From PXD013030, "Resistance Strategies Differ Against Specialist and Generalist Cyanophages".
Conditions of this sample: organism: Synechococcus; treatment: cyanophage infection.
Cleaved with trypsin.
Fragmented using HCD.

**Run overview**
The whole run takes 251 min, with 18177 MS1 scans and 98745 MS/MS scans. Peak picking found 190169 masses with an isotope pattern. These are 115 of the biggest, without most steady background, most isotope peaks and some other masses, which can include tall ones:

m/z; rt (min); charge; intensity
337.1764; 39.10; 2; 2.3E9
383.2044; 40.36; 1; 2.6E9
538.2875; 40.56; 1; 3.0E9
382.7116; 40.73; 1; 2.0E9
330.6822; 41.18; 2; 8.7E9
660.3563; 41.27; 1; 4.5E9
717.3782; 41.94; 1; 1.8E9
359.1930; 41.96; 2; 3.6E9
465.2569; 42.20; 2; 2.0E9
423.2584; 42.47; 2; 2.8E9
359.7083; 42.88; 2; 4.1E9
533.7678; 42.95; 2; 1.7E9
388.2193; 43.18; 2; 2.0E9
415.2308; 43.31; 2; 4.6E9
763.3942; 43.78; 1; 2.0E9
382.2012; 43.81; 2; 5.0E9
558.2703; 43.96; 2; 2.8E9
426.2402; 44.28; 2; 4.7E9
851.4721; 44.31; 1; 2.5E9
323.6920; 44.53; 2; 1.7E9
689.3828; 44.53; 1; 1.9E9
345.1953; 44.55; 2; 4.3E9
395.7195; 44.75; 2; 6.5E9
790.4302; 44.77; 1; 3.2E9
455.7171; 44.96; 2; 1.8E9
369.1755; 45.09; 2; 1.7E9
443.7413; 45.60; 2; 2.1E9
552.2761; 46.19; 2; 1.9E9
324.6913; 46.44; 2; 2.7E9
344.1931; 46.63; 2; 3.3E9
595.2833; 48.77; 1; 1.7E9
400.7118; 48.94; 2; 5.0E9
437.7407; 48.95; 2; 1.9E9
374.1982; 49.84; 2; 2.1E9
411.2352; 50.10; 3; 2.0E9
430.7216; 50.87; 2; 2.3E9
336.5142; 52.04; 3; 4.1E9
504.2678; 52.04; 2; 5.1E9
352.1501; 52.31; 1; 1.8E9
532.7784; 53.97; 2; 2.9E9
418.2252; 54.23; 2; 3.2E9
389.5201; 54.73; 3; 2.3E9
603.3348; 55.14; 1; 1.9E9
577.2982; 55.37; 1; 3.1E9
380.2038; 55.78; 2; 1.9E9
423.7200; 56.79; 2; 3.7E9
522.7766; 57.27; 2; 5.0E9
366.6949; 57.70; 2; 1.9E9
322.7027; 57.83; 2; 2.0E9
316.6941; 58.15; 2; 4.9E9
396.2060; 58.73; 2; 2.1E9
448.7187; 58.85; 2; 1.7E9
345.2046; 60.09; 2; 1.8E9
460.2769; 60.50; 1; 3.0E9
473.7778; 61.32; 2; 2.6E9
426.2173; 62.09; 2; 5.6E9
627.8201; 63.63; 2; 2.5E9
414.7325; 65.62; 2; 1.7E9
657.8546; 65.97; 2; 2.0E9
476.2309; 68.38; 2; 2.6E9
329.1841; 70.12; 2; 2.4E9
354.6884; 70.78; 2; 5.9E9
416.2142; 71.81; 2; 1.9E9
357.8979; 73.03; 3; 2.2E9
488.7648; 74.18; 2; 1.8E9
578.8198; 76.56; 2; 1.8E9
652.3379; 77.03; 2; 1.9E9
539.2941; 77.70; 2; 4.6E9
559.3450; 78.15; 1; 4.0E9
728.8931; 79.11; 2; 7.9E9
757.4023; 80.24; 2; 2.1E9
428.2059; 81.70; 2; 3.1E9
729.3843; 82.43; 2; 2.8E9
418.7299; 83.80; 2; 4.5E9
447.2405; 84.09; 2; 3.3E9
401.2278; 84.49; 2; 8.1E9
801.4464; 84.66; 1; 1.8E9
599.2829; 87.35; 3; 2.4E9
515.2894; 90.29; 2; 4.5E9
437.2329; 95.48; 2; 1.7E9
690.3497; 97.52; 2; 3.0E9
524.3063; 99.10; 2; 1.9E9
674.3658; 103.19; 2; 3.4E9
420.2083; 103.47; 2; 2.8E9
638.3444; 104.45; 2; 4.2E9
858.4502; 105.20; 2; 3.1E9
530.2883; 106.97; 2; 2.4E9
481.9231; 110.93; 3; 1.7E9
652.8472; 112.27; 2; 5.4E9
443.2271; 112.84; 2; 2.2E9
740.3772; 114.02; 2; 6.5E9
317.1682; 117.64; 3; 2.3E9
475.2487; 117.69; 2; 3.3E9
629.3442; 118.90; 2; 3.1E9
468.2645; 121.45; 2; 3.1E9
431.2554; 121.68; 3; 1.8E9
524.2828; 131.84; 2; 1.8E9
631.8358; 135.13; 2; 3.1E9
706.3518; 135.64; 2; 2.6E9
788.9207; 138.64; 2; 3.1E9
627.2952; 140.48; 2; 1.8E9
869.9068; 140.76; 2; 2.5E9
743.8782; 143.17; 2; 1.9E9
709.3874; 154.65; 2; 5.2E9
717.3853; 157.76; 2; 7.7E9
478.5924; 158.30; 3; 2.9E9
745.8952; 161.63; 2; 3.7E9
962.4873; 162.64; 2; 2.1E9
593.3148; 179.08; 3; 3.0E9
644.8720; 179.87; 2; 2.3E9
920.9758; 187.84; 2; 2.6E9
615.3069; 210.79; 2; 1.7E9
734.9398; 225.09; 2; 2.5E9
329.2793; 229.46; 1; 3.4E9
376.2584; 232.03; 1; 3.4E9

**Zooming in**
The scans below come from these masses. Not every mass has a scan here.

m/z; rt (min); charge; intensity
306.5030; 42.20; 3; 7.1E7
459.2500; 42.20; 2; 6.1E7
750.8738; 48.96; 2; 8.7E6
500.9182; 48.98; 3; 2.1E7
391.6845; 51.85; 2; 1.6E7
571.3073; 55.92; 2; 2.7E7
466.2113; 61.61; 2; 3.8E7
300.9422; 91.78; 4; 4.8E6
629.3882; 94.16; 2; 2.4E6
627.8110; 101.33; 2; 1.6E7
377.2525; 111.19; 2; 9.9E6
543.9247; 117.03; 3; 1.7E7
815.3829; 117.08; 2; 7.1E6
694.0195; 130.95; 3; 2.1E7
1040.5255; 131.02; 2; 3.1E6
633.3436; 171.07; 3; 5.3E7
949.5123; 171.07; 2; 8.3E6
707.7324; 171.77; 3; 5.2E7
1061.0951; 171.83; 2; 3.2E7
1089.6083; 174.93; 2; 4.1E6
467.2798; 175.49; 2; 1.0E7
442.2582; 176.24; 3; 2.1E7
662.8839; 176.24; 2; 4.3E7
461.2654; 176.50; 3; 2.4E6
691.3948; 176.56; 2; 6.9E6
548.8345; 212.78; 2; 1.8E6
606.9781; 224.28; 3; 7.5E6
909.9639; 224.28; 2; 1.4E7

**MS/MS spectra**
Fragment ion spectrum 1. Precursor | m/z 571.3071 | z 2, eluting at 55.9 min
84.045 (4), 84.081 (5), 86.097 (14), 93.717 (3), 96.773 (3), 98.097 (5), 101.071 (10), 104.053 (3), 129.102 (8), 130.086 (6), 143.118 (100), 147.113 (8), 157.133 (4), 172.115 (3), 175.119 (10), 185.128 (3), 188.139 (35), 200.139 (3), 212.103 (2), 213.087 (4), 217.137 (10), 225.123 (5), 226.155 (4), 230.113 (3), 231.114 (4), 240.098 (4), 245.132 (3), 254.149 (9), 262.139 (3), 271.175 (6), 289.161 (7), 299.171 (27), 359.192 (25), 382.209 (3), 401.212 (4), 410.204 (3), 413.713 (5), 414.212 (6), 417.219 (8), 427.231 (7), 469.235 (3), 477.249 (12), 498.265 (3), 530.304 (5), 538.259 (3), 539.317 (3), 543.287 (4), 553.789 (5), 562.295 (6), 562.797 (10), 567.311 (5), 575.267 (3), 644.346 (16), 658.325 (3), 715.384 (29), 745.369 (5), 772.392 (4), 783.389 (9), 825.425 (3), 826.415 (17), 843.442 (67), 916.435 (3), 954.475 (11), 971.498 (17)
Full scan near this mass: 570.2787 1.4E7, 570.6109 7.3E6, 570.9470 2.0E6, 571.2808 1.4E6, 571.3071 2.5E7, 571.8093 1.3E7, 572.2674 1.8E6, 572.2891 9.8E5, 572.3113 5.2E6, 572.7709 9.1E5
Top hit: [Carbamidomethyl]-LQQANLQNR
Conf.: fair, 80%
Identified fragments: 143.118 -> a1, 843.442 -> y7, 715.384 -> y6, 299.171 -> b2, 971.498 -> y8, 826.415 -> y7-NH3, 644.346 -> y5, 86.097 -> immonium L/I, 954.475 -> y8-NH3, 562.797 -> prec-NH3 2+, 101.071 -> immonium Q, 175.119 -> y1, 417.219 -> y3, 289.161 -> y2, 427.231 -> b3, 271.175 -> a2, 530.304 -> y4, 413.713 -> y7-NH3 2+, 84.045 -> immonium Q-NH3, 498.265 -> b4, 410.204 -> b3-NH3

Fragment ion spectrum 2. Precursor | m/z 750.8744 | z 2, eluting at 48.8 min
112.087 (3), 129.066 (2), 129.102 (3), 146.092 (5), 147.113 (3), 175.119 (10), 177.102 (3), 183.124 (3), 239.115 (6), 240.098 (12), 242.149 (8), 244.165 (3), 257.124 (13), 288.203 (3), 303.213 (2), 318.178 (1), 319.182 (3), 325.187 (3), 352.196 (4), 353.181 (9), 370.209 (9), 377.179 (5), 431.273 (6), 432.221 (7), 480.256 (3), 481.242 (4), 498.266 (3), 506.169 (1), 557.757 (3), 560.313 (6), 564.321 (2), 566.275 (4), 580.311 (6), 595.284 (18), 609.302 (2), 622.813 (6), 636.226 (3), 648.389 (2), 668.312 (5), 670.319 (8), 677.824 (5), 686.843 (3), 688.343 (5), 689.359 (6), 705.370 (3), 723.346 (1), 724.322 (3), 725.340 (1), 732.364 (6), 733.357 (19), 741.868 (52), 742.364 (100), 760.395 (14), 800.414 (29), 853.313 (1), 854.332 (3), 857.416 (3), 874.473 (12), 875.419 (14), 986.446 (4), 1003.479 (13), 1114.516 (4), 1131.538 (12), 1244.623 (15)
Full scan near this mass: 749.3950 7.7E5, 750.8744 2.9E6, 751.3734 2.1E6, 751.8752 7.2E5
Top hit: QQLQQDAEEQRK
Conf.: firm, 99%
Identified fragments: 742.364 -> prec-NH3 2+, 741.868 -> prec-H2O 2+, 1244.623 -> y10, 760.395 -> y6, 875.419 -> y7, 1003.479 -> y8, 257.124 -> b2, 1131.538 -> y9, 240.098 -> b2-NH3, 353.181 -> b3-NH3, 370.209 -> b3, 242.149 -> int QL, 560.313 -> y4, 431.273 -> y3, 622.813 -> y10 2+, 239.115 -> b2-H2O, 689.359 -> y5, 677.824 -> b11 2+, 1114.516 -> y9-NH3, 481.242 -> b4-NH3, 566.275 -> y9 2+, 352.196 -> b3-H2O, 986.446 -> y8-NH3, 480.256 -> b4-H2O, 857.416 -> y7-H2O, 129.102 -> y1-H2O, 147.113 -> y1, 112.087 -> immonium R-NH3, 724.322 -> b6-NH3, 498.266 -> b4, 557.757 -> y9-NH3 2+, 686.843 -> y11 2+, 303.213 -> y2, 609.302 -> b5-NH3, 723.346 -> b6-H2O

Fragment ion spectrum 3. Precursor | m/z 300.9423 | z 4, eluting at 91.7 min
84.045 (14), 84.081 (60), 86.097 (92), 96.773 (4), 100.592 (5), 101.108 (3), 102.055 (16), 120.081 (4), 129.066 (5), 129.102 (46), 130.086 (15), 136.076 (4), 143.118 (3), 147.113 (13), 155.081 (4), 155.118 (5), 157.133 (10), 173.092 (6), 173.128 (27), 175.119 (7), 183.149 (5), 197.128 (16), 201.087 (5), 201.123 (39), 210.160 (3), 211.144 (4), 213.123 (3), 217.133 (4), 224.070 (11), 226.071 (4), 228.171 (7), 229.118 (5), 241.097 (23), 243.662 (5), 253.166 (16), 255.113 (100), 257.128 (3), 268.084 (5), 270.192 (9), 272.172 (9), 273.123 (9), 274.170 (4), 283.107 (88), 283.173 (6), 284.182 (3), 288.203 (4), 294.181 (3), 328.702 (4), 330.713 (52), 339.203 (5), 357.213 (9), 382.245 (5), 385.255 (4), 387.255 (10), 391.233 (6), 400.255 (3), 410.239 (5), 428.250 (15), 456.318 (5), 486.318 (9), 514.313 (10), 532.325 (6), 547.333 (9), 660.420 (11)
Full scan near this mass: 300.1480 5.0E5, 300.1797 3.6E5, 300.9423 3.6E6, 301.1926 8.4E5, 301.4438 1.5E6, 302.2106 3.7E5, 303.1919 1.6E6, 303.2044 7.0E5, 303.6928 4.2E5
Top hit: KVEAIIRPFK
Conf.: firm, 99%
Identified fragments: 86.097 -> immonium L/I, 84.081 -> immonium K-NH3, 330.713 -> y5 2+, 129.102 -> y1-H2O, 102.055 -> immonium E, 428.250 -> b4, 130.086 -> y1-NH3, 84.045 -> immonium E-H2O, 147.113 -> y1, 660.420 -> y5, 387.255 -> y6 2+, 514.313 -> int IRPF, 357.213 -> b3, 547.333 -> y4, 228.171 -> b2, 391.233 -> y3, 339.203 -> b3-H2O, 410.239 -> b4-H2O, 211.144 -> b2-NH3, 120.081 -> immonium F, 274.170 -> y4 2+, 294.181 -> y2, 101.108 -> a1, 400.255 -> a4, 210.160 -> b2-H2O

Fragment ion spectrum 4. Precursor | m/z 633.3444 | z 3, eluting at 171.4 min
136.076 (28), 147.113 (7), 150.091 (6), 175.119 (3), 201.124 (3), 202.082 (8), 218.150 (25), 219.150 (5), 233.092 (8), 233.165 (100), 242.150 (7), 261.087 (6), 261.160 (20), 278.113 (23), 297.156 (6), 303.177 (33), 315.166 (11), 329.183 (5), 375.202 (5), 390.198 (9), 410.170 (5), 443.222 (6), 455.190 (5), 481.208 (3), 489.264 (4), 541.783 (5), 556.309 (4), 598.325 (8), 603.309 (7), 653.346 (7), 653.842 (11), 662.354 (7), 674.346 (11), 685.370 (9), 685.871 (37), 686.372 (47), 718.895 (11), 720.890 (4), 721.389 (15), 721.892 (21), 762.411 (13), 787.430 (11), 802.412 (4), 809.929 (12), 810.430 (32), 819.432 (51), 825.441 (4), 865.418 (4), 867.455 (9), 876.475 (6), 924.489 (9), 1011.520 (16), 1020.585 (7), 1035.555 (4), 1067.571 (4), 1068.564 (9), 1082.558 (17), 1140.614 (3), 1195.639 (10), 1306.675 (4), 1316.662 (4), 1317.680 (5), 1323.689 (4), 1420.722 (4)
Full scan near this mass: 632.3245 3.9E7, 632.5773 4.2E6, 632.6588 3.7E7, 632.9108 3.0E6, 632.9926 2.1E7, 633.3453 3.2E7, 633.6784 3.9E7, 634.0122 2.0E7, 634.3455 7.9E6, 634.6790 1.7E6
Top hit: FINSLQLASHLANVGDAK
Conf.: firm, 99%
Identified fragments: 233.165 -> a2, 819.432 -> y16 2+, 810.430 -> y16-H2O 2+, 218.150 -> y2, 261.160 -> b2, 1082.558 -> y11, 1011.520 -> y10, 762.411 -> y15 2+, 787.430 -> y8, 674.346 -> y7, 653.842 -> y13-NH3 2+, 718.895 -> y14 2+, 315.166 -> y3-H2O, 1195.639 -> y12, 685.370 -> b6-H2O, 924.489 -> y9, 390.198 -> y4, 867.455 -> b17-H2O 2+, 202.082 -> int NS, 598.325 -> y12 2+, 603.309 -> y6, 662.354 -> y13 2+, 147.113 -> y1, 242.150 -> int LQ, 653.346 -> y13-H2O 2+, 443.222 -> int NSLQ, 375.202 -> b3, 329.183 -> int SLQ, 541.783 -> y11 2+, 1306.675 -> y13-NH3, 1323.689 -> y13, 489.264 -> y5, 201.124 -> y2-NH3

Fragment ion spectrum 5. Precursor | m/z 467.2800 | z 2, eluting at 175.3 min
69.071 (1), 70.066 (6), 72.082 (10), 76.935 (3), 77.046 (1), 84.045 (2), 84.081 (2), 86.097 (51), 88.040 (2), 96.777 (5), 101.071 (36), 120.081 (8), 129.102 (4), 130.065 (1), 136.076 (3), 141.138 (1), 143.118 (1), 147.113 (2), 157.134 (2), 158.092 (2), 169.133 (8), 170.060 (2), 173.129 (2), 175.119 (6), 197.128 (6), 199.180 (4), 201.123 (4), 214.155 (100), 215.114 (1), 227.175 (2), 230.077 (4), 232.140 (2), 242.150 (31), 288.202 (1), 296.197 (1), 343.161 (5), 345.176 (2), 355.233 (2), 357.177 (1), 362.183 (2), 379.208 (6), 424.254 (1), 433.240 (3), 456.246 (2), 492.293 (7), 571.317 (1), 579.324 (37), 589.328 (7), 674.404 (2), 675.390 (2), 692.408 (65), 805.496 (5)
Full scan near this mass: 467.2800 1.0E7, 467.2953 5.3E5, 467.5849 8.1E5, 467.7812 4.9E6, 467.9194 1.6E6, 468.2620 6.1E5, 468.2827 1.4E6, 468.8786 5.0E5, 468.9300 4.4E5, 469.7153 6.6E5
Top hit: [Carbamidomethyl]-ALLSIFGR
Conf.: good, 85%
Identified fragments: 214.155 -> a2, 692.408 -> y6, 86.097 -> immonium L/I, 579.324 -> y5, 101.071 -> a1, 242.150 -> b2, 120.081 -> immonium F, 492.293 -> y4, 175.119 -> y1, 379.208 -> y3, 805.496 -> y7, 201.123 -> int LS, 199.180 -> int LL-CO, 362.183 -> y3-NH3, 232.140 -> y2, 158.092 -> y1-NH3, 355.233 -> b3, 227.175 -> int LL, 173.129 -> int LS-CO, 674.404 -> y6-H2O, 424.254 -> b4-H2O, 215.114 -> y2-NH3

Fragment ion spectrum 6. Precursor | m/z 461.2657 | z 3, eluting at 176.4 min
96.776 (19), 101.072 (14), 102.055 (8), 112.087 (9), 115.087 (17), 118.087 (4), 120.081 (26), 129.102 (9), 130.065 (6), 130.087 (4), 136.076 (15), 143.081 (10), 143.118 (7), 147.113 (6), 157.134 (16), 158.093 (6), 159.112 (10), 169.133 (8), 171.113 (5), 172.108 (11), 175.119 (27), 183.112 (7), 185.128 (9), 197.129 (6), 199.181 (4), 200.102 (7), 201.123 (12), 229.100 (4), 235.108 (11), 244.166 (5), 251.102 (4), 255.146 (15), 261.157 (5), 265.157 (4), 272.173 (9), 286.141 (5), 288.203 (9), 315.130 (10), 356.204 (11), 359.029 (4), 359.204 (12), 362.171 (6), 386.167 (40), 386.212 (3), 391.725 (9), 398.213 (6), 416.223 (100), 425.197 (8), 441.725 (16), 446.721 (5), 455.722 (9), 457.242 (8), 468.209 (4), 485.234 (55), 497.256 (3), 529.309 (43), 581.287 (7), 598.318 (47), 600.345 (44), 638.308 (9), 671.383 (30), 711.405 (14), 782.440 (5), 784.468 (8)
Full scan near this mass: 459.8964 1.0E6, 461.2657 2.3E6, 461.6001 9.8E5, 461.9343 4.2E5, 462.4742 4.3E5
Top hit: [Carbamidomethyl]-AADAVLLAAIGSPR
Conf.: fair, 70%
Identified fragments: 416.223 -> y4, 485.234 -> b5, 598.318 -> b6, 600.345 -> y6, 529.309 -> y5, 386.167 -> b4, 671.383 -> y7, 175.119 -> y1, 115.087 -> int AA-CO, 157.134 -> int LA-CO, 255.146 -> y2-NH3, 711.405 -> b7, 101.072 -> a1, 359.204 -> y3, 172.108 -> a2, 315.130 -> b3, 143.081 -> int AA, 185.128 -> int LA, 272.173 -> y2, 112.087 -> immonium R-NH3, 784.468 -> y8, 457.242 -> a5, 200.102 -> b2, 143.118 -> int AV-CO, 398.213 -> y4-H2O, 158.093 -> y1-NH3, 286.141 -> int DAV, 782.440 -> b8, 171.113 -> int AV, 265.157 -> y5 2+

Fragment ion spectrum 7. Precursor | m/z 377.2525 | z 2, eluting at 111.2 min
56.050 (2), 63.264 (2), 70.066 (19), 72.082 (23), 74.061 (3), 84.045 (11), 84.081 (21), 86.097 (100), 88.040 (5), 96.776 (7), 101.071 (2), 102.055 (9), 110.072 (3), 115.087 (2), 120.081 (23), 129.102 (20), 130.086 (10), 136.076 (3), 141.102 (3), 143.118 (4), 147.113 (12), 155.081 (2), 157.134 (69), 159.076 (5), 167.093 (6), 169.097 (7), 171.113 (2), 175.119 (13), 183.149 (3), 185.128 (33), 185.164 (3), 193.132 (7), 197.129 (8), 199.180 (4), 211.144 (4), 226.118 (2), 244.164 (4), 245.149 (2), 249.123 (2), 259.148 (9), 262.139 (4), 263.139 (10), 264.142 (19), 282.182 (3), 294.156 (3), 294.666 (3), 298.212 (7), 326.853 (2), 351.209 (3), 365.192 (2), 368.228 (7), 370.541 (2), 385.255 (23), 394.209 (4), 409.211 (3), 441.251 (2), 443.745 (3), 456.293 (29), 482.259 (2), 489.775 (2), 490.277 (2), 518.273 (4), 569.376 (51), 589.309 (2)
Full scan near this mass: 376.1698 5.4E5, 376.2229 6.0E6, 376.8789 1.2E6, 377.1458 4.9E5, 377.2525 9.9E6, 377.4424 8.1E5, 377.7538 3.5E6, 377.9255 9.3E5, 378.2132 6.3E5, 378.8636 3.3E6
Top hit: ALLAPLR
Conf.: good, 85%
Identified fragments: 86.097 -> immonium L/I, 157.134 -> a2, 569.376 -> y5, 185.128 -> b2, 456.293 -> y4, 385.255 -> y3, 70.066 -> immonium P, 175.119 -> y1, 169.097 -> int AP, 298.212 -> b3, 368.228 -> y3-NH3, 211.144 -> int PL, 141.102 -> int AP-CO, 183.149 -> int PL-CO, 282.182 -> int LAP

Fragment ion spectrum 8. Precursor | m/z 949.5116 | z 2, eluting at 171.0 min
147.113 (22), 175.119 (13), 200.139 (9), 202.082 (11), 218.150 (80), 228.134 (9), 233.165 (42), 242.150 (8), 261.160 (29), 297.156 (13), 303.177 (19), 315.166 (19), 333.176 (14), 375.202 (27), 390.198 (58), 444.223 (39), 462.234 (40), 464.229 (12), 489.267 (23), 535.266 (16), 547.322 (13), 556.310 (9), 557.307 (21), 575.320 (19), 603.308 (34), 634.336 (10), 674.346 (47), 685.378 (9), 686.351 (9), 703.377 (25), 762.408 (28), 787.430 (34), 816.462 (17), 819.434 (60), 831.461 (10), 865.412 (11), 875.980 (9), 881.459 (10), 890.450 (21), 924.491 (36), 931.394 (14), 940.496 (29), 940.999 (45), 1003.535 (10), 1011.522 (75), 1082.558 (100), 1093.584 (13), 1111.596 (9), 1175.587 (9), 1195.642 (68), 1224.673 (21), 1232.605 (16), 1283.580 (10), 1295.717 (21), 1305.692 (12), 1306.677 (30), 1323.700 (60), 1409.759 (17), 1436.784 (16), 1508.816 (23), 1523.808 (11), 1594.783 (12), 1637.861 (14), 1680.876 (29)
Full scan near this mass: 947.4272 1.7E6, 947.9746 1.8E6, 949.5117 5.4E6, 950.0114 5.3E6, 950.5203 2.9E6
The same neutral mass as scan 4, in a different charge state and at about the same time. The peaks in common include that scan's y8, y9, y10, y11, y12, y13, y15 2+ and y16 2+.
Top hit: FINSLQLASHLANVGDAK
Conf.: firm, 99%
Identified fragments: 1082.558 -> y11, 218.150 -> y2, 1011.522 -> y10, 1195.642 -> y12, 1323.700 -> y13, 819.434 -> y16 2+, 390.198 -> y4, 674.346 -> y7, 940.999 -> prec-NH3 2+, 233.165 -> a2, 462.234 -> b4, 444.223 -> b4-H2O, 924.491 -> y9, 603.308 -> y6, 787.430 -> y8, 1306.677 -> y13-NH3, 1680.876 -> b16, 261.160 -> b2, 940.496 -> prec-H2O 2+, 762.408 -> y15 2+, 375.202 -> b3, 703.377 -> b6, 489.267 -> y5, 1508.816 -> b14, 147.113 -> y1, 1295.717 -> b12, 1224.673 -> b11, 557.307 -> b5-H2O, 315.166 -> y3-H2O, 575.320 -> b5, 816.462 -> b7, 1409.759 -> b13, 1436.784 -> y14, 333.176 -> y3, 1637.861 -> y16, 547.322 -> a5, 1093.584 -> b10-H2O, 1305.692 -> y13-H2O, 202.082 -> int NS, 1523.808 -> y15, 875.980 -> y17 2+, 686.351 -> b6-NH3, 200.139 -> y2-H2O, 228.134 -> int IN, 1111.596 -> b10, 242.150 -> int LQ

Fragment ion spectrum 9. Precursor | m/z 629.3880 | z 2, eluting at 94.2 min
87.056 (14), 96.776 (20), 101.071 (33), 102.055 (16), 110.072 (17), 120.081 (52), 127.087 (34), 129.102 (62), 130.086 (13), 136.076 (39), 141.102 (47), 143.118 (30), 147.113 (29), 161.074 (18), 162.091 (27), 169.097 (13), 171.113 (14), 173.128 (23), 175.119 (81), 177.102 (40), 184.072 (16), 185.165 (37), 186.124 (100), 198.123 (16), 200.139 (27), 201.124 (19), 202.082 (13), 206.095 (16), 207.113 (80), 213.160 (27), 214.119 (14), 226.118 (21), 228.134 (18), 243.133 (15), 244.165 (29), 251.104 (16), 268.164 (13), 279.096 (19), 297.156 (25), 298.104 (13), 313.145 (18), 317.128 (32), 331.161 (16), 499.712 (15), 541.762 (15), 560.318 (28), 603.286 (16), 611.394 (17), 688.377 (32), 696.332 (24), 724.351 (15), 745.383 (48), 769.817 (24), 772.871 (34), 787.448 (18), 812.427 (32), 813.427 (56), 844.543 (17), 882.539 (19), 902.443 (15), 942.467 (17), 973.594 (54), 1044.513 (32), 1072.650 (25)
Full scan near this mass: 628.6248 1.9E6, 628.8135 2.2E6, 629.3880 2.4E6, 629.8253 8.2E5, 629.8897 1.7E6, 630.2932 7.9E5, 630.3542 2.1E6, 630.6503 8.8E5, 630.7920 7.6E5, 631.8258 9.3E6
Top hit: K[Carbamidomethyl]VEAIIRPFK
Conf.: speculative, 35%
Identified fragments: 129.102 -> y1-H2O, 973.594 -> y8, 120.081 -> immonium F, 147.113 -> y1, 1072.650 -> y9, 844.543 -> y7, 102.055 -> immonium E, 268.164 -> b2-NH3, 130.086 -> y1-NH3

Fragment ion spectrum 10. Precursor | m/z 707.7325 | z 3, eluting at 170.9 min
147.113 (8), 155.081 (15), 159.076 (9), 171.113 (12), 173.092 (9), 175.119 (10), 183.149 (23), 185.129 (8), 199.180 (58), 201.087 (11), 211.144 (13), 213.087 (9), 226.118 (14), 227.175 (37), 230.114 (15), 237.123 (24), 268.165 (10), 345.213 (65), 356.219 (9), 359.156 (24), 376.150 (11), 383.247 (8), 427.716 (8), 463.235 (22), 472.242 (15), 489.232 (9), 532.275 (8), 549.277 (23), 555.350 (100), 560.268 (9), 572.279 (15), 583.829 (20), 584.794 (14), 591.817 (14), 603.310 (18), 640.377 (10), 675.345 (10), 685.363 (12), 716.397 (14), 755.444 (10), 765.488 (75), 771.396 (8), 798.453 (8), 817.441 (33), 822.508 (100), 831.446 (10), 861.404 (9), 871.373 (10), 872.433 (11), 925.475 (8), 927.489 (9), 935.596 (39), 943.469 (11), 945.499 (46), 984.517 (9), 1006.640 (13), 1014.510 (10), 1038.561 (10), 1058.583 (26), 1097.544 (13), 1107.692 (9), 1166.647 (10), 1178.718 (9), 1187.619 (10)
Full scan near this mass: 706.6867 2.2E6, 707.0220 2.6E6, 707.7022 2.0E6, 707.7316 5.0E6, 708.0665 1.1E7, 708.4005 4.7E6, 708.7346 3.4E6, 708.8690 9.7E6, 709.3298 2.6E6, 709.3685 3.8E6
Top hit: IIETADQTAATAIGPIPLPTK
Conf.: firm, 99%
Identified fragments: 822.508 -> y8, 555.350 -> y5, 765.488 -> y7, 345.213 -> y3, 199.180 -> a2, 935.596 -> y9, 227.175 -> b2, 183.149 -> int PI-CO, 155.081 -> int GP, 230.114 -> int QT, 1097.544 -> b11-H2O, 1006.640 -> y10, 211.144 -> int PI, 171.113 -> int IG, 872.433 -> b8, 943.469 -> b9, 268.165 -> int IGP, 1014.510 -> b10, 356.219 -> b3, 1178.718 -> y12, 173.092 -> int TA, 771.396 -> b7, 147.113 -> y1, 383.247 -> y7 2+, 185.129 -> int AI

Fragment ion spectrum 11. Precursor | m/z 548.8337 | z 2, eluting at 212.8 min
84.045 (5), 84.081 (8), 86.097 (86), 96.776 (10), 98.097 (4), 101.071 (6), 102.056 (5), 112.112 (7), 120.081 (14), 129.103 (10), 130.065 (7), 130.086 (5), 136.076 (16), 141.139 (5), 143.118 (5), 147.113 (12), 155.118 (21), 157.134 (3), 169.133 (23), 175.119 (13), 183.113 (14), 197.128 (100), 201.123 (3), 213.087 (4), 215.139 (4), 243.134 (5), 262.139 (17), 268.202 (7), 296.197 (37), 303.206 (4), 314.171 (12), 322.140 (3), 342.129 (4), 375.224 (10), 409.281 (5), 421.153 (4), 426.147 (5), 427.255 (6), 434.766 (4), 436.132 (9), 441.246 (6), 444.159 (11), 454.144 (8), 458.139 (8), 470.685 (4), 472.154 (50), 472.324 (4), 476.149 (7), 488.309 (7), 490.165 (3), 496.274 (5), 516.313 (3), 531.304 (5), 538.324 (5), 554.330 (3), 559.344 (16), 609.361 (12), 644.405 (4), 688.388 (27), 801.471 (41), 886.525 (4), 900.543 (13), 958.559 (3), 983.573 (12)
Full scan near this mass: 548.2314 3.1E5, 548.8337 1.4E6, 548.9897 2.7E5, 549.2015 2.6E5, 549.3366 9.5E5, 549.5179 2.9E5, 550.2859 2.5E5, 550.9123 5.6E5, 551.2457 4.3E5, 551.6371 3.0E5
Top hit: [Delta:H(2)C(2)]-IGVLEALIDK
Conf.: fair, 70%
Identified fragments: 197.128 -> b2, 86.097 -> immonium L/I, 801.471 -> y7, 296.197 -> b3, 688.388 -> y6, 169.133 -> a2, 262.139 -> y2, 559.344 -> y5, 900.543 -> y8, 147.113 -> y1, 314.171 -> int LEA, 609.361 -> b6, 375.224 -> y3, 129.103 -> y1-H2O, 84.081 -> immonium K-NH3, 112.112 -> a1, 268.202 -> a3, 488.309 -> y4, 427.255 -> int LEAL, 130.086 -> y1-NH3, 538.324 -> b5, 84.045 -> immonium E-H2O, 102.056 -> immonium E, 409.281 -> b4, 243.134 -> int LE, 215.139 -> int LE-CO

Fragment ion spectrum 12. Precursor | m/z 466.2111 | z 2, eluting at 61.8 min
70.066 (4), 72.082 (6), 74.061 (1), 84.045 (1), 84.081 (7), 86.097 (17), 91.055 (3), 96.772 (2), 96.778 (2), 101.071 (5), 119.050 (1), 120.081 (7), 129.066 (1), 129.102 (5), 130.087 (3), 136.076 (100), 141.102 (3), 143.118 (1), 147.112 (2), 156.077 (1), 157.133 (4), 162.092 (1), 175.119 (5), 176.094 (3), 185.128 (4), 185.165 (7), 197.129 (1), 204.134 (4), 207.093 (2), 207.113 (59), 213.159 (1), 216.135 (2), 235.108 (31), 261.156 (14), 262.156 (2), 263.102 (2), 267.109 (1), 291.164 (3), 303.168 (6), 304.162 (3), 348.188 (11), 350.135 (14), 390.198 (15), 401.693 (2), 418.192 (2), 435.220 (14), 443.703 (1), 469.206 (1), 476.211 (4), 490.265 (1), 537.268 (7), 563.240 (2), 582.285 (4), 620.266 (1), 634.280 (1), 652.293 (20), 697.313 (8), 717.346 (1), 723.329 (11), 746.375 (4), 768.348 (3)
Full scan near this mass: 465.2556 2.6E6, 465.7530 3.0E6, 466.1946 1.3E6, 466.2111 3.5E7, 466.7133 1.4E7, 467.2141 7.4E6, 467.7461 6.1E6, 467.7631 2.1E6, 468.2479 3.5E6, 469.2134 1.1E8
Top hit: [Gln->pyro-Glu]-QLSGSGDER
Conf.: good, 95%
Identified fragments: 207.113 -> b2-H2O, 86.097 -> immonium L/I, 101.071 -> immonium Q, 175.119 -> y1, 476.211 -> y4, 304.162 -> y2, 563.240 -> y5, 401.693 -> y8-H2O 2+, 620.266 -> y6, 197.129 -> a2, 84.045 -> a1

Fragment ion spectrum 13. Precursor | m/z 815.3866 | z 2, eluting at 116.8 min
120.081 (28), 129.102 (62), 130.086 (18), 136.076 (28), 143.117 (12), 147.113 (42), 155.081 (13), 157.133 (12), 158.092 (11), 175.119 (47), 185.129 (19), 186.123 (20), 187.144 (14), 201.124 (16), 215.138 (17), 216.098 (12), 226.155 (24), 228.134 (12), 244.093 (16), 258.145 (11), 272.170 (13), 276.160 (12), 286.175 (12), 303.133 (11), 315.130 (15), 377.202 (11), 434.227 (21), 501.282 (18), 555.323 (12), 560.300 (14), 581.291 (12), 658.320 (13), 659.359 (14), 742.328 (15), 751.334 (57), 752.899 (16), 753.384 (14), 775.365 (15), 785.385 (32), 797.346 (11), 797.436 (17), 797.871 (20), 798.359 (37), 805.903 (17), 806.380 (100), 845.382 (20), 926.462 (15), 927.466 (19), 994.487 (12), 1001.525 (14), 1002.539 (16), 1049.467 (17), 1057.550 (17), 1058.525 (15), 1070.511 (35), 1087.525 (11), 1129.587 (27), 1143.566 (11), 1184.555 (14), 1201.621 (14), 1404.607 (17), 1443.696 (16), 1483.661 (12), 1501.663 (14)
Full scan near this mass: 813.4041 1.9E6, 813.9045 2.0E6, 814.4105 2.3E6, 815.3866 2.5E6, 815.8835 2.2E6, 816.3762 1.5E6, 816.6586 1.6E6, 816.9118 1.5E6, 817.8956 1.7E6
Top hit: KPGTC[Carbamidomethyl]SVN[Deamidated]GFFGTEK
Conf.: good, 95%
Identified fragments: 806.380 -> prec-H2O 2+, 129.102 -> y1-H2O, 751.334 -> y14 2+, 147.113 -> y1, 785.385 -> y7, 120.081 -> immonium F, 226.155 -> b2, 434.227 -> y4, 845.382 -> b8, 130.086 -> y1-NH3, 1404.607 -> y13, 1049.467 -> b10, 742.328 -> b14 2+, 1501.663 -> y14, 581.291 -> y5, 1483.661 -> b14, 377.202 -> y3, 258.145 -> y2-H2O

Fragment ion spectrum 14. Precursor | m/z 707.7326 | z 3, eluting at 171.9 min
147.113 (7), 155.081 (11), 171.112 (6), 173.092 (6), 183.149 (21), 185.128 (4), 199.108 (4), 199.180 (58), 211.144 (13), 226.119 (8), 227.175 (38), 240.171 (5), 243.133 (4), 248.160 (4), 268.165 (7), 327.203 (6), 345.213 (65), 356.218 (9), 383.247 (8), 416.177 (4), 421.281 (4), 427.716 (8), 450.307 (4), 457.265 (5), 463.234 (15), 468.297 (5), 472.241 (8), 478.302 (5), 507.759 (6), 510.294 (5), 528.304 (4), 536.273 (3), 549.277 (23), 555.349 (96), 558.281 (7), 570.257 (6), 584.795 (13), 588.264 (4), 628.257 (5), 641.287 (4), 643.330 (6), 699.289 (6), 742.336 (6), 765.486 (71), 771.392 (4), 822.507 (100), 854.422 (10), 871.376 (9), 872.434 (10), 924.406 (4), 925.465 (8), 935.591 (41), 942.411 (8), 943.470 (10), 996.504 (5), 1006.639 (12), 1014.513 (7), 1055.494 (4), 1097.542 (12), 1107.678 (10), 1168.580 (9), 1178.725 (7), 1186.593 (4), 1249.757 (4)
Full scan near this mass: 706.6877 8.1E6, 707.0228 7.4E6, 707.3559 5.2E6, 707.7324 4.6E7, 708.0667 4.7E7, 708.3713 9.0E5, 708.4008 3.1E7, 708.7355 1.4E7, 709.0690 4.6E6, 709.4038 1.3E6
The same precursor as scan 10. The peaks in common include that scan's b10, y1, y3, y5, y7, y7 2+, y8 and y9.
Top hit: IIETADQTAATAIGPIPLPTK
Conf.: firm, 99%
Identified fragments: 822.507 -> y8, 555.349 -> y5, 765.486 -> y7, 345.213 -> y3, 199.180 -> a2, 935.591 -> y9, 227.175 -> b2, 183.149 -> int PI-CO, 211.144 -> int PI, 1097.542 -> b11-H2O, 155.081 -> int GP, 872.434 -> b8, 943.470 -> b9, 1107.678 -> y11, 854.422 -> b8-H2O, 356.218 -> b3, 1168.580 -> b12-H2O, 383.247 -> y7 2+, 925.465 -> b9-H2O, 1014.513 -> b10, 268.165 -> int IGP, 147.113 -> y1, 327.203 -> y3-H2O, 171.112 -> int IG, 643.330 -> b6, 173.092 -> int TA, 996.504 -> b10-H2O, 457.265 -> b4, 510.294 -> b5-H2O, 468.297 -> y9 2+, 421.281 -> int PIPL, 771.392 -> b7, 1186.593 -> b12, 1249.757 -> y13, 248.160 -> y2, 528.304 -> b5, 243.133 -> int IE, 416.177 -> int TADQ, 185.128 -> int AI, 199.108 -> int PT

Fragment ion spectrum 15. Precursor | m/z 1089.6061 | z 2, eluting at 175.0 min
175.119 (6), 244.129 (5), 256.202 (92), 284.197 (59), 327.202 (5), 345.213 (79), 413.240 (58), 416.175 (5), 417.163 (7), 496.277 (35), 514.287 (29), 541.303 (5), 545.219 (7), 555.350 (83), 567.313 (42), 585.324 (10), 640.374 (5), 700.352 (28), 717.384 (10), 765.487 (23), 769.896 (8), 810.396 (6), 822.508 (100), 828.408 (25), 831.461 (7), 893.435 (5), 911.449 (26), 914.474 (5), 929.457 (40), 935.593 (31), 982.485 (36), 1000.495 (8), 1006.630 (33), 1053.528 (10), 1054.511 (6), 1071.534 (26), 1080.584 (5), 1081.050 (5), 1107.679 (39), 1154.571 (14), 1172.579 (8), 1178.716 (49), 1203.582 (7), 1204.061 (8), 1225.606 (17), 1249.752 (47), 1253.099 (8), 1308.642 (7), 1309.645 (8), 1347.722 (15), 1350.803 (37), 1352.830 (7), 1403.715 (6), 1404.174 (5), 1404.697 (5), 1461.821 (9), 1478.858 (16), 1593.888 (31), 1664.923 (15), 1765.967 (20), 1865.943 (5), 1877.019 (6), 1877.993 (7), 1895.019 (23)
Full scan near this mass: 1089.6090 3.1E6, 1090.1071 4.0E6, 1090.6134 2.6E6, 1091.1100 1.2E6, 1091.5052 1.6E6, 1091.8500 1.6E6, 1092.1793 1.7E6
Top hit: [Carbamidomethyl]-IIETADQTAATAIGPIPLPTK
Conf.: speculative, 35%
Identified fragments: 822.508 -> y8, 256.202 -> a2, 555.350 -> y5, 345.213 -> y3, 284.197 -> b2, 413.240 -> b3, 1178.716 -> y12, 1249.752 -> y13, 567.313 -> b5-H2O, 929.457 -> b8, 1107.679 -> y11, 1350.803 -> y14, 982.485 -> b9-H2O, 496.277 -> b4-H2O, 1006.630 -> y10, 935.593 -> y9, 1593.888 -> y16, 514.287 -> b4, 700.352 -> b6, 1071.534 -> b10, 911.449 -> b8-H2O, 828.408 -> b7, 765.487 -> y7, 1895.019 -> y19, 1765.967 -> y18, 1225.606 -> b12-H2O, 1478.858 -> y15, 1664.923 -> y17, 1154.571 -> b11-H2O, 585.324 -> b5, 1053.528 -> b10-H2O, 1461.821 -> y15-NH3, 1172.579 -> b11, 1000.495 -> b9, 417.163 -> int ETAD, 1877.993 -> y19-NH3, 810.396 -> b7-H2O, 1054.511 -> b10-NH3, 244.129 -> int TAA, 416.175 -> int TADQ, 327.202 -> y3-H2O

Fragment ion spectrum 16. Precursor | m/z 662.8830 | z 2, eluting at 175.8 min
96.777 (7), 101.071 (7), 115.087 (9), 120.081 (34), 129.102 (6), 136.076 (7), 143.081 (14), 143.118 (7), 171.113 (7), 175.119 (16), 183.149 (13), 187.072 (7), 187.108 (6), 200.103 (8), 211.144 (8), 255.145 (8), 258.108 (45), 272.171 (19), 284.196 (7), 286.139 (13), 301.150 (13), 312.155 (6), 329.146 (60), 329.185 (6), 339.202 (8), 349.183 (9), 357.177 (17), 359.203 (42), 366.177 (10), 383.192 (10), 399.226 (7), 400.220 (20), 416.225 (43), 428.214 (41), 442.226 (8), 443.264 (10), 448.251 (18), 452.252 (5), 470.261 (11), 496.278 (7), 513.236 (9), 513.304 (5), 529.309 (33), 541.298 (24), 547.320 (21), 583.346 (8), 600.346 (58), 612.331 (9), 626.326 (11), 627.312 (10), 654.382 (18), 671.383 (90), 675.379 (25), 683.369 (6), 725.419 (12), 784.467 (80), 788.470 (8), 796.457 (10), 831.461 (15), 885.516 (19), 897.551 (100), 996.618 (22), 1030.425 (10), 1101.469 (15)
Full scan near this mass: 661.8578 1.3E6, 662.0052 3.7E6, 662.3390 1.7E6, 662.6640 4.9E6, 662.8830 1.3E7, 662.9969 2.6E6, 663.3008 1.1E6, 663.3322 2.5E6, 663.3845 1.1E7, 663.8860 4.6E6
Top hit: AADAVLLAAIGSPR
Conf.: firm, 99%
Identified fragments: 897.551 -> y9, 671.383 -> y7, 784.467 -> y8, 329.146 -> b4, 600.346 -> y6, 258.108 -> b3, 416.225 -> y4, 359.203 -> y3, 428.214 -> b5, 529.309 -> y5, 541.298 -> b6, 996.618 -> y10, 400.220 -> a5, 272.171 -> y2, 654.382 -> b7, 357.177 -> int ADAV, 175.119 -> y1, 143.081 -> b2, 301.150 -> a4, 286.139 -> int DAV, 725.419 -> b8, 796.457 -> b9, 115.087 -> a2, 255.145 -> y2-NH3, 284.196 -> int AVL, 187.072 -> int AD, 399.226 -> int DAVL, 171.113 -> int AV, 143.118 -> int AV-CO, 513.304 -> a6

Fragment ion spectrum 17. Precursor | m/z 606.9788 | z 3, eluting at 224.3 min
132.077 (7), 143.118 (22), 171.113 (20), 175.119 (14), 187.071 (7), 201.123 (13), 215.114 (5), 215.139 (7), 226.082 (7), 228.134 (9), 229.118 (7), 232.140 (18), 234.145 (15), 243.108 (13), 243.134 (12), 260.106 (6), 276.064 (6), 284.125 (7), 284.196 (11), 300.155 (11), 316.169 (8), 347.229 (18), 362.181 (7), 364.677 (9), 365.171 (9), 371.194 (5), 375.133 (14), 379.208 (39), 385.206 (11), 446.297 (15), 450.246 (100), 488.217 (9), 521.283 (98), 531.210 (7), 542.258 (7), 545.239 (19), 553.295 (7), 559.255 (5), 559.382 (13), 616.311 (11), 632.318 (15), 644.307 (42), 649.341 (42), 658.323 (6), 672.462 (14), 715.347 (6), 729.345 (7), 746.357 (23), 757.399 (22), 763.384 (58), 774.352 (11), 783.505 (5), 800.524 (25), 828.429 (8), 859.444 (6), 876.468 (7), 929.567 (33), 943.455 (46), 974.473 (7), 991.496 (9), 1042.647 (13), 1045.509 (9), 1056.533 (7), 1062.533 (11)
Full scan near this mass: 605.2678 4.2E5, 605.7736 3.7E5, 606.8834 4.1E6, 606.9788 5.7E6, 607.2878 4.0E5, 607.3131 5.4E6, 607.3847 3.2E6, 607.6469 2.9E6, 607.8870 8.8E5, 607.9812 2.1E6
Top hit: LGVDC[Carbamidomethyl]VIADINQAAFGR
Conf.: firm, 99%
Identified fragments: 450.246 -> y4, 521.283 -> y5, 763.384 -> y7, 943.455 -> b9, 644.307 -> b6, 649.341 -> y6, 379.208 -> y3, 746.357 -> y7-NH3, 143.118 -> a2, 171.113 -> b2, 545.239 -> b5, 232.140 -> y2, 632.318 -> y6-NH3, 175.119 -> y1, 375.133 -> int VDC[Carbamidomethyl], 243.108 -> int NQ, 201.123 -> int DI-CO, 1062.533 -> y10, 300.155 -> int IAD, 385.206 -> b4, 616.311 -> a6, 991.496 -> y9, 228.134 -> int IN, 1045.509 -> y10-NH3, 488.217 -> int DC[Carbamidomethyl]VI, 828.429 -> b8, 229.118 -> int DI, 876.468 -> y8, 1056.533 -> b10, 974.473 -> y9-NH3, 187.071 -> int AD, 362.181 -> y3-NH3, 276.064 -> int DC[Carbamidomethyl], 260.106 -> int C[Carbamidomethyl]V, 859.444 -> y8-NH3, 215.114 -> y2-NH3
Another precursor seems to contribute: GLLEQLLVLSK [z=2] - 234.145 -> y2, 284.196 -> b3, 347.229 -> y3, 446.297 -> y4, 559.382 -> y5, 672.462 -> y6, 800.524 -> y7, 929.567 -> y8, 1042.647 -> y9

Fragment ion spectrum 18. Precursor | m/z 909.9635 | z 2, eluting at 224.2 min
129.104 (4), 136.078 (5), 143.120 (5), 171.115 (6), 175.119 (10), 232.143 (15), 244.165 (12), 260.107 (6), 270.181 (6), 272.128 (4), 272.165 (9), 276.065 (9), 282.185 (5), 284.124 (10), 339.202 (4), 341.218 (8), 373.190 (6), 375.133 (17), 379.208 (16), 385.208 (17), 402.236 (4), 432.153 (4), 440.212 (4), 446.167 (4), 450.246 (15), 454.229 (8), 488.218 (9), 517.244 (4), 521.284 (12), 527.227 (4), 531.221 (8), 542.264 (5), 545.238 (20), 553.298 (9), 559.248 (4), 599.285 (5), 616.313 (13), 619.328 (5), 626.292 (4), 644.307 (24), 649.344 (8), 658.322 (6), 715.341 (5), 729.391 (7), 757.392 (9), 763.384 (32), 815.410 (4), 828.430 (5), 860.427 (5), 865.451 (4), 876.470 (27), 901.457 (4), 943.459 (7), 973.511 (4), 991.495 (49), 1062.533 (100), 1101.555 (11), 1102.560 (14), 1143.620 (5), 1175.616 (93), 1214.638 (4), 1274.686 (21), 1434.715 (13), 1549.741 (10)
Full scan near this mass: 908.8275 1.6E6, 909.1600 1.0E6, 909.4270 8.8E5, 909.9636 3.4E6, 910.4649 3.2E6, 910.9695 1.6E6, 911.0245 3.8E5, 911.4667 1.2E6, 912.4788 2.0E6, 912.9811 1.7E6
Same neutral mass as scan 17, at another charge and at about the same time. Shared peaks include that scan's y3, y4, y5, y6, y7, y8, y9 and y10.
Top hit: LGVDC[Carbamidomethyl]VIADINQAAFGR
Conf.: firm, 99%
Identified fragments: 1062.533 -> y10, 1175.616 -> y11, 991.495 -> y9, 763.384 -> y7, 876.470 -> y8, 644.307 -> b6, 1274.686 -> y12, 545.238 -> b5, 375.133 -> int VDC[Carbamidomethyl], 385.208 -> b4, 379.208 -> y3, 232.143 -> y2, 450.246 -> y4, 616.313 -> a6, 1434.715 -> y13, 521.284 -> y5, 1549.741 -> y14, 175.119 -> y1, 757.392 -> b7, 488.218 -> int DC[Carbamidomethyl]VI, 276.065 -> int DC[Carbamidomethyl], 649.344 -> y6, 729.391 -> a7, 943.459 -> b9, 171.115 -> b2, 373.190 -> int C[Carbamidomethyl]VI, 260.107 -> int C[Carbamidomethyl]V, 270.181 -> b3, 143.120 -> a2, 828.430 -> b8, 901.457 -> prec-NH3 2+, 517.244 -> a5, 432.153 -> int GVDC[Carbamidomethyl], 527.227 -> b5-H2O, 626.292 -> b6-H2O

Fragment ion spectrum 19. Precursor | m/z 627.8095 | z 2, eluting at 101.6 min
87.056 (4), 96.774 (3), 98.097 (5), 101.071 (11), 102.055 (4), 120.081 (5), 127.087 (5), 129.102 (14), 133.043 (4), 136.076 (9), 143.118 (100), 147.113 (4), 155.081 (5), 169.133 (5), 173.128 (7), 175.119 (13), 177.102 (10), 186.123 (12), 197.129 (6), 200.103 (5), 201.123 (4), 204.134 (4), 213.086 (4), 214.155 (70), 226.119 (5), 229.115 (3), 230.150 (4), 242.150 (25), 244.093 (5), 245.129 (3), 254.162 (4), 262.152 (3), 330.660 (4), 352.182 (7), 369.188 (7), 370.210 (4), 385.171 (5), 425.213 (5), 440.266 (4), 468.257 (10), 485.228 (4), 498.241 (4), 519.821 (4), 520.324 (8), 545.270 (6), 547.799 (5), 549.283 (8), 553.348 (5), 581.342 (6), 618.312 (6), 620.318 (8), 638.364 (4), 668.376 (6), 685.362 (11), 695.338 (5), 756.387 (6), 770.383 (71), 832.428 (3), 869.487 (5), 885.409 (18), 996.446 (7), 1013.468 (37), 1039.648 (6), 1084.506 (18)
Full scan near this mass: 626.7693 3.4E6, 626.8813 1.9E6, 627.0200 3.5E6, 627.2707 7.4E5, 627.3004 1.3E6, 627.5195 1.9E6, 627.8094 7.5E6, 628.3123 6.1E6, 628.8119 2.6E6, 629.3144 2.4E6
Top hit: [Carbamidomethyl]-LAQDPTFYSR
Conf.: fair, 80%
Identified fragments: 143.118 -> a1, 770.383 -> y6, 214.155 -> a2, 1013.468 -> y8, 242.150 -> b2, 885.409 -> y7, 1084.506 -> y9, 175.119 -> y1, 101.071 -> immonium Q, 136.076 -> immonium Y, 996.446 -> y8-NH3, 120.081 -> immonium F, 425.213 -> y3, 200.103 -> int AQ, 244.093 -> int QD, 370.210 -> b3, 213.086 -> int DP, 262.152 -> y2

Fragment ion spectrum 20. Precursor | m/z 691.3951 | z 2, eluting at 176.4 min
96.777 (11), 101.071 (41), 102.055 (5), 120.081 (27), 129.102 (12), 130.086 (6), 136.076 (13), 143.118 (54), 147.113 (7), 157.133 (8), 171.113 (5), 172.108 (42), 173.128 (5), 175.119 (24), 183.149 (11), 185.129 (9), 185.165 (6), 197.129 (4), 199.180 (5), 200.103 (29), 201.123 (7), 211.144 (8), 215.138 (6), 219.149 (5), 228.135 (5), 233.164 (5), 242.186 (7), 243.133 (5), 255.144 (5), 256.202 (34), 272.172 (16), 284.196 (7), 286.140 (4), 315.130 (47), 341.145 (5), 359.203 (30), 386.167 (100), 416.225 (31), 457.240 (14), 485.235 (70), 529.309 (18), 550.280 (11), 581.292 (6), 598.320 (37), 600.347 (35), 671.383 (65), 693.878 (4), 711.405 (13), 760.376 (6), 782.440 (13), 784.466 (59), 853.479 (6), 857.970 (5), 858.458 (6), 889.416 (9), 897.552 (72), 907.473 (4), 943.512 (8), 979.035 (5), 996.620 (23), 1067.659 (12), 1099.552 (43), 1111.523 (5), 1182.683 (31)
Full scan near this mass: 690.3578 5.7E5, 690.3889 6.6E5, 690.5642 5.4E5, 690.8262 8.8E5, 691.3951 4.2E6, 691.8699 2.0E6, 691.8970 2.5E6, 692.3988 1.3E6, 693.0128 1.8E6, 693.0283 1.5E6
Relative to scan 16, the neutral mass is about 57.02 Da heavier. The peaks in common include that scan's y3, y4, y5, y6, y7, y8, y9 and y10. Shifted by that mass: scan 16's b2 to 200.103, b3 to 315.130, b4 to 386.167, b5 to 485.235, b6 to 598.320.
Top hit: [Carbamidomethyl]-AADAVLLAAIGSPR
Conf.: fair, 75%
Identified fragments: 386.167 -> b4, 897.552 -> y9, 485.235 -> b5, 671.383 -> y7, 784.466 -> y8, 143.118 -> int AV-CO, 315.130 -> b3, 172.108 -> a2, 101.071 -> a1, 598.320 -> b6, 600.347 -> y6, 1182.683 -> y12, 416.225 -> y4, 359.203 -> y3, 200.103 -> b2, 175.119 -> y1, 996.620 -> y10, 529.309 -> y5, 272.172 -> y2, 457.240 -> a5, 711.405 -> b7, 782.440 -> b8, 1067.659 -> y11, 185.129 -> int LA, 157.133 -> int LA-CO, 284.196 -> int AVL, 853.479 -> b9, 171.113 -> int AV, 255.144 -> y2-NH3, 286.140 -> int DAV

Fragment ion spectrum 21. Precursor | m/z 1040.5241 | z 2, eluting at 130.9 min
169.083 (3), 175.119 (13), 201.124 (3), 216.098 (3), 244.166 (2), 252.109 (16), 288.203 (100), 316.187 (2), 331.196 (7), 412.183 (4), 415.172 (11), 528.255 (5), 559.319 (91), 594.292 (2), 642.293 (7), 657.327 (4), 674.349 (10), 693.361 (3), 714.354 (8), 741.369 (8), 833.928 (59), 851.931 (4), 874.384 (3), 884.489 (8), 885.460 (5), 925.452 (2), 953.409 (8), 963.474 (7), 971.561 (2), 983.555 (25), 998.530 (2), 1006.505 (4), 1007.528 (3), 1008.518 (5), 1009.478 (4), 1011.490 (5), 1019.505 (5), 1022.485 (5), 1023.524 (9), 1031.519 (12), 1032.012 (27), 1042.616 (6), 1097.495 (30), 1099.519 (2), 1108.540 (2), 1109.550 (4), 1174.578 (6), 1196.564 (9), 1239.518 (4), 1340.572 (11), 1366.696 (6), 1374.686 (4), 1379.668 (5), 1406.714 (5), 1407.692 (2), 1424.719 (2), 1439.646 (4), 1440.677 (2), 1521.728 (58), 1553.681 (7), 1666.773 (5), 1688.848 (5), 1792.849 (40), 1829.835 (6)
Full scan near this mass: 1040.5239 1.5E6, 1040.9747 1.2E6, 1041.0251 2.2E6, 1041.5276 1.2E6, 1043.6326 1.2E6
Top hit: GQLDGSRPGNDVPLN[Deamidated]GVDLR
Conf.: good, 90%
Identified fragments: 288.203 -> y2, 559.319 -> y5, 833.928 -> y16 2+, 1521.728 -> b15, 1792.849 -> b18, 1097.495 -> b11, 1032.012 -> prec-NH3 2+, 983.555 -> y9, 175.119 -> y1, 1031.519 -> prec-H2O 2+, 674.349 -> y6, 1196.564 -> b12, 714.354 -> b7, 884.489 -> y8, 1366.696 -> y13, 1406.714 -> b14

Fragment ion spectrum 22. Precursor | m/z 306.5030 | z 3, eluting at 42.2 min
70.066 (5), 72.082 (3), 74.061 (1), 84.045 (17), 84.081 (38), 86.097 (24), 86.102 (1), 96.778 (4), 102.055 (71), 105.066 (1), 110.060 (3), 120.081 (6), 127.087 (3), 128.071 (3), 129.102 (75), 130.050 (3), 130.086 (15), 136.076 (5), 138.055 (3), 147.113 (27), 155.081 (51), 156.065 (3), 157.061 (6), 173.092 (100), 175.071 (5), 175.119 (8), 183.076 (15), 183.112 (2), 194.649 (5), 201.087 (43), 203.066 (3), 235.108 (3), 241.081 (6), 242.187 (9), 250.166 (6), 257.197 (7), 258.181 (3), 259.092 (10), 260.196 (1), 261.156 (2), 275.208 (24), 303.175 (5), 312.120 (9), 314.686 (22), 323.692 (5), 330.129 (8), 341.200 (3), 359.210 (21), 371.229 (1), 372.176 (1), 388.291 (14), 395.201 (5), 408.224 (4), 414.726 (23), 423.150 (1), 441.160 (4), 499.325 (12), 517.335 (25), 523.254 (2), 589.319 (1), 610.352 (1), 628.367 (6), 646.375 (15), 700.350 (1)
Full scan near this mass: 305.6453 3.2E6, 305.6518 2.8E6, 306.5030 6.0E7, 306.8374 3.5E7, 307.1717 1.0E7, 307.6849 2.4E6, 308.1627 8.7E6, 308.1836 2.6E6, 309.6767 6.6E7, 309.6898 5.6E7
Top hit: AEAET[Formyl]KIK
Conf.: good, 90%
Identified fragments: 173.092 -> a2, 129.102 -> y1-H2O, 102.055 -> immonium E, 201.087 -> b2, 84.081 -> immonium K-NH3, 147.113 -> y1, 517.335 -> y4, 86.097 -> immonium L/I, 414.726 -> y7-H2O 2+, 314.686 -> y5-H2O 2+, 359.210 -> y6 2+, 84.045 -> immonium E-H2O, 130.086 -> y1-NH3, 183.076 -> b2-H2O, 646.375 -> y5, 388.291 -> y3, 499.325 -> y4-H2O, 259.092 -> int ET[Formyl], 242.187 -> y2-H2O, 312.120 -> int EAE-H2O, 330.129 -> int EAE, 241.081 -> int ET[Formyl]-H2O, 250.166 -> y4-H2O 2+, 628.367 -> y5-H2O, 323.692 -> y5 2+, 194.649 -> y3 2+, 74.061 -> y1 2+, 371.229 -> int T[Formyl]KI, 260.196 -> y2

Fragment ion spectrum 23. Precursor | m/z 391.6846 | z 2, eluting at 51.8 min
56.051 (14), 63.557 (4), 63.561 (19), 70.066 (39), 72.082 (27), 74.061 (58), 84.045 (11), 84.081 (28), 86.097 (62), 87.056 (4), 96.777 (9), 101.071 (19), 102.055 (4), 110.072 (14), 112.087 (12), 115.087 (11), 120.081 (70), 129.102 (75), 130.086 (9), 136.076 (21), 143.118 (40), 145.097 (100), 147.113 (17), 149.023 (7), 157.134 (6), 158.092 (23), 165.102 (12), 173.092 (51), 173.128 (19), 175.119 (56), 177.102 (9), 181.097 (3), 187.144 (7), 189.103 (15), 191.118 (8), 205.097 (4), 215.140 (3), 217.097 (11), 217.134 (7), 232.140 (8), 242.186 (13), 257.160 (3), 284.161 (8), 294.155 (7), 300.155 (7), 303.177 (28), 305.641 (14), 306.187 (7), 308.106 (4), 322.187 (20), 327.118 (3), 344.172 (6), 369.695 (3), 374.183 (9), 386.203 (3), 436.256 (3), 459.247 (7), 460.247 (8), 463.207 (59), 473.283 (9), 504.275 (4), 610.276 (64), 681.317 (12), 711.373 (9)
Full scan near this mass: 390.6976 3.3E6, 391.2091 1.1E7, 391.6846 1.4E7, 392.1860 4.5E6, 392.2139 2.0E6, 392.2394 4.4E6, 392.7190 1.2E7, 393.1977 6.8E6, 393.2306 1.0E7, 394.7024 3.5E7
Top hit: TAFC[Carbamidomethyl]AGR
Conf.: firm, 99%
Identified fragments: 145.097 -> a2, 120.081 -> immonium F, 610.276 -> y5, 463.207 -> y4, 74.061 -> a1, 175.119 -> y1, 173.092 -> b2, 303.177 -> y3, 158.092 -> y1-NH3, 305.641 -> y5 2+, 112.087 -> immonium R-NH3, 681.317 -> y6, 232.140 -> y2, 308.106 -> int FC[Carbamidomethyl]

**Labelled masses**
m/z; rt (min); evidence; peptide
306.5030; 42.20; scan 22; AEAET[Formyl]KIK
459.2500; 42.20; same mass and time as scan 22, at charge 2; AEAET[Formyl]KIK
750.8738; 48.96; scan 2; QQLQQDAEEQRK
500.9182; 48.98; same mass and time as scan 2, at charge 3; QQLQQDAEEQRK
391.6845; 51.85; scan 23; TAFC[Carbamidomethyl]AGR
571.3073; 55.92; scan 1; [Carbamidomethyl]-LQQANLQNR (uncertain)
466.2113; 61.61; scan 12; [Gln->pyro-Glu]-QLSGSGDER
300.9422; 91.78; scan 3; KVEAIIRPFK
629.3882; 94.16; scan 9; K[Carbamidomethyl]VEAIIRPFK (only a guess)
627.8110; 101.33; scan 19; [Carbamidomethyl]-LAQDPTFYSR (uncertain)
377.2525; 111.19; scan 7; ALLAPLR
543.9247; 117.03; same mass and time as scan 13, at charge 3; KPGTC[Carbamidomethyl]SVN[Deamidated]GFFGTEK
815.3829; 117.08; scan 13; KPGTC[Carbamidomethyl]SVN[Deamidated]GFFGTEK
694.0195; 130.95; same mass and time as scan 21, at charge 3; GQLDGSRPGNDVPLN[Deamidated]GVDLR
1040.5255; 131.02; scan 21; GQLDGSRPGNDVPLN[Deamidated]GVDLR
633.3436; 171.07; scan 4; FINSLQLASHLANVGDAK
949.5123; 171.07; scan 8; FINSLQLASHLANVGDAK
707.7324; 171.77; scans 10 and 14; IIETADQTAATAIGPIPLPTK
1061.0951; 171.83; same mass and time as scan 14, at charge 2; IIETADQTAATAIGPIPLPTK
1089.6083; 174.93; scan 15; [Carbamidomethyl]-IIETADQTAATAIGPIPLPTK (only a guess)
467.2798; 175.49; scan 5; [Carbamidomethyl]-ALLSIFGR
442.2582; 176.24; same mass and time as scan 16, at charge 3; AADAVLLAAIGSPR
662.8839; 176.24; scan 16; AADAVLLAAIGSPR
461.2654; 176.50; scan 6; [Carbamidomethyl]-AADAVLLAAIGSPR (uncertain)
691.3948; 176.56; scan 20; [Carbamidomethyl]-AADAVLLAAIGSPR (uncertain)
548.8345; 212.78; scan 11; [Delta:H(2)C(2)]-IGVLEALIDK (uncertain)
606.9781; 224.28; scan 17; LGVDC[Carbamidomethyl]VIADINQAAFGR
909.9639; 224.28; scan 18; LGVDC[Carbamidomethyl]VIADINQAAFGR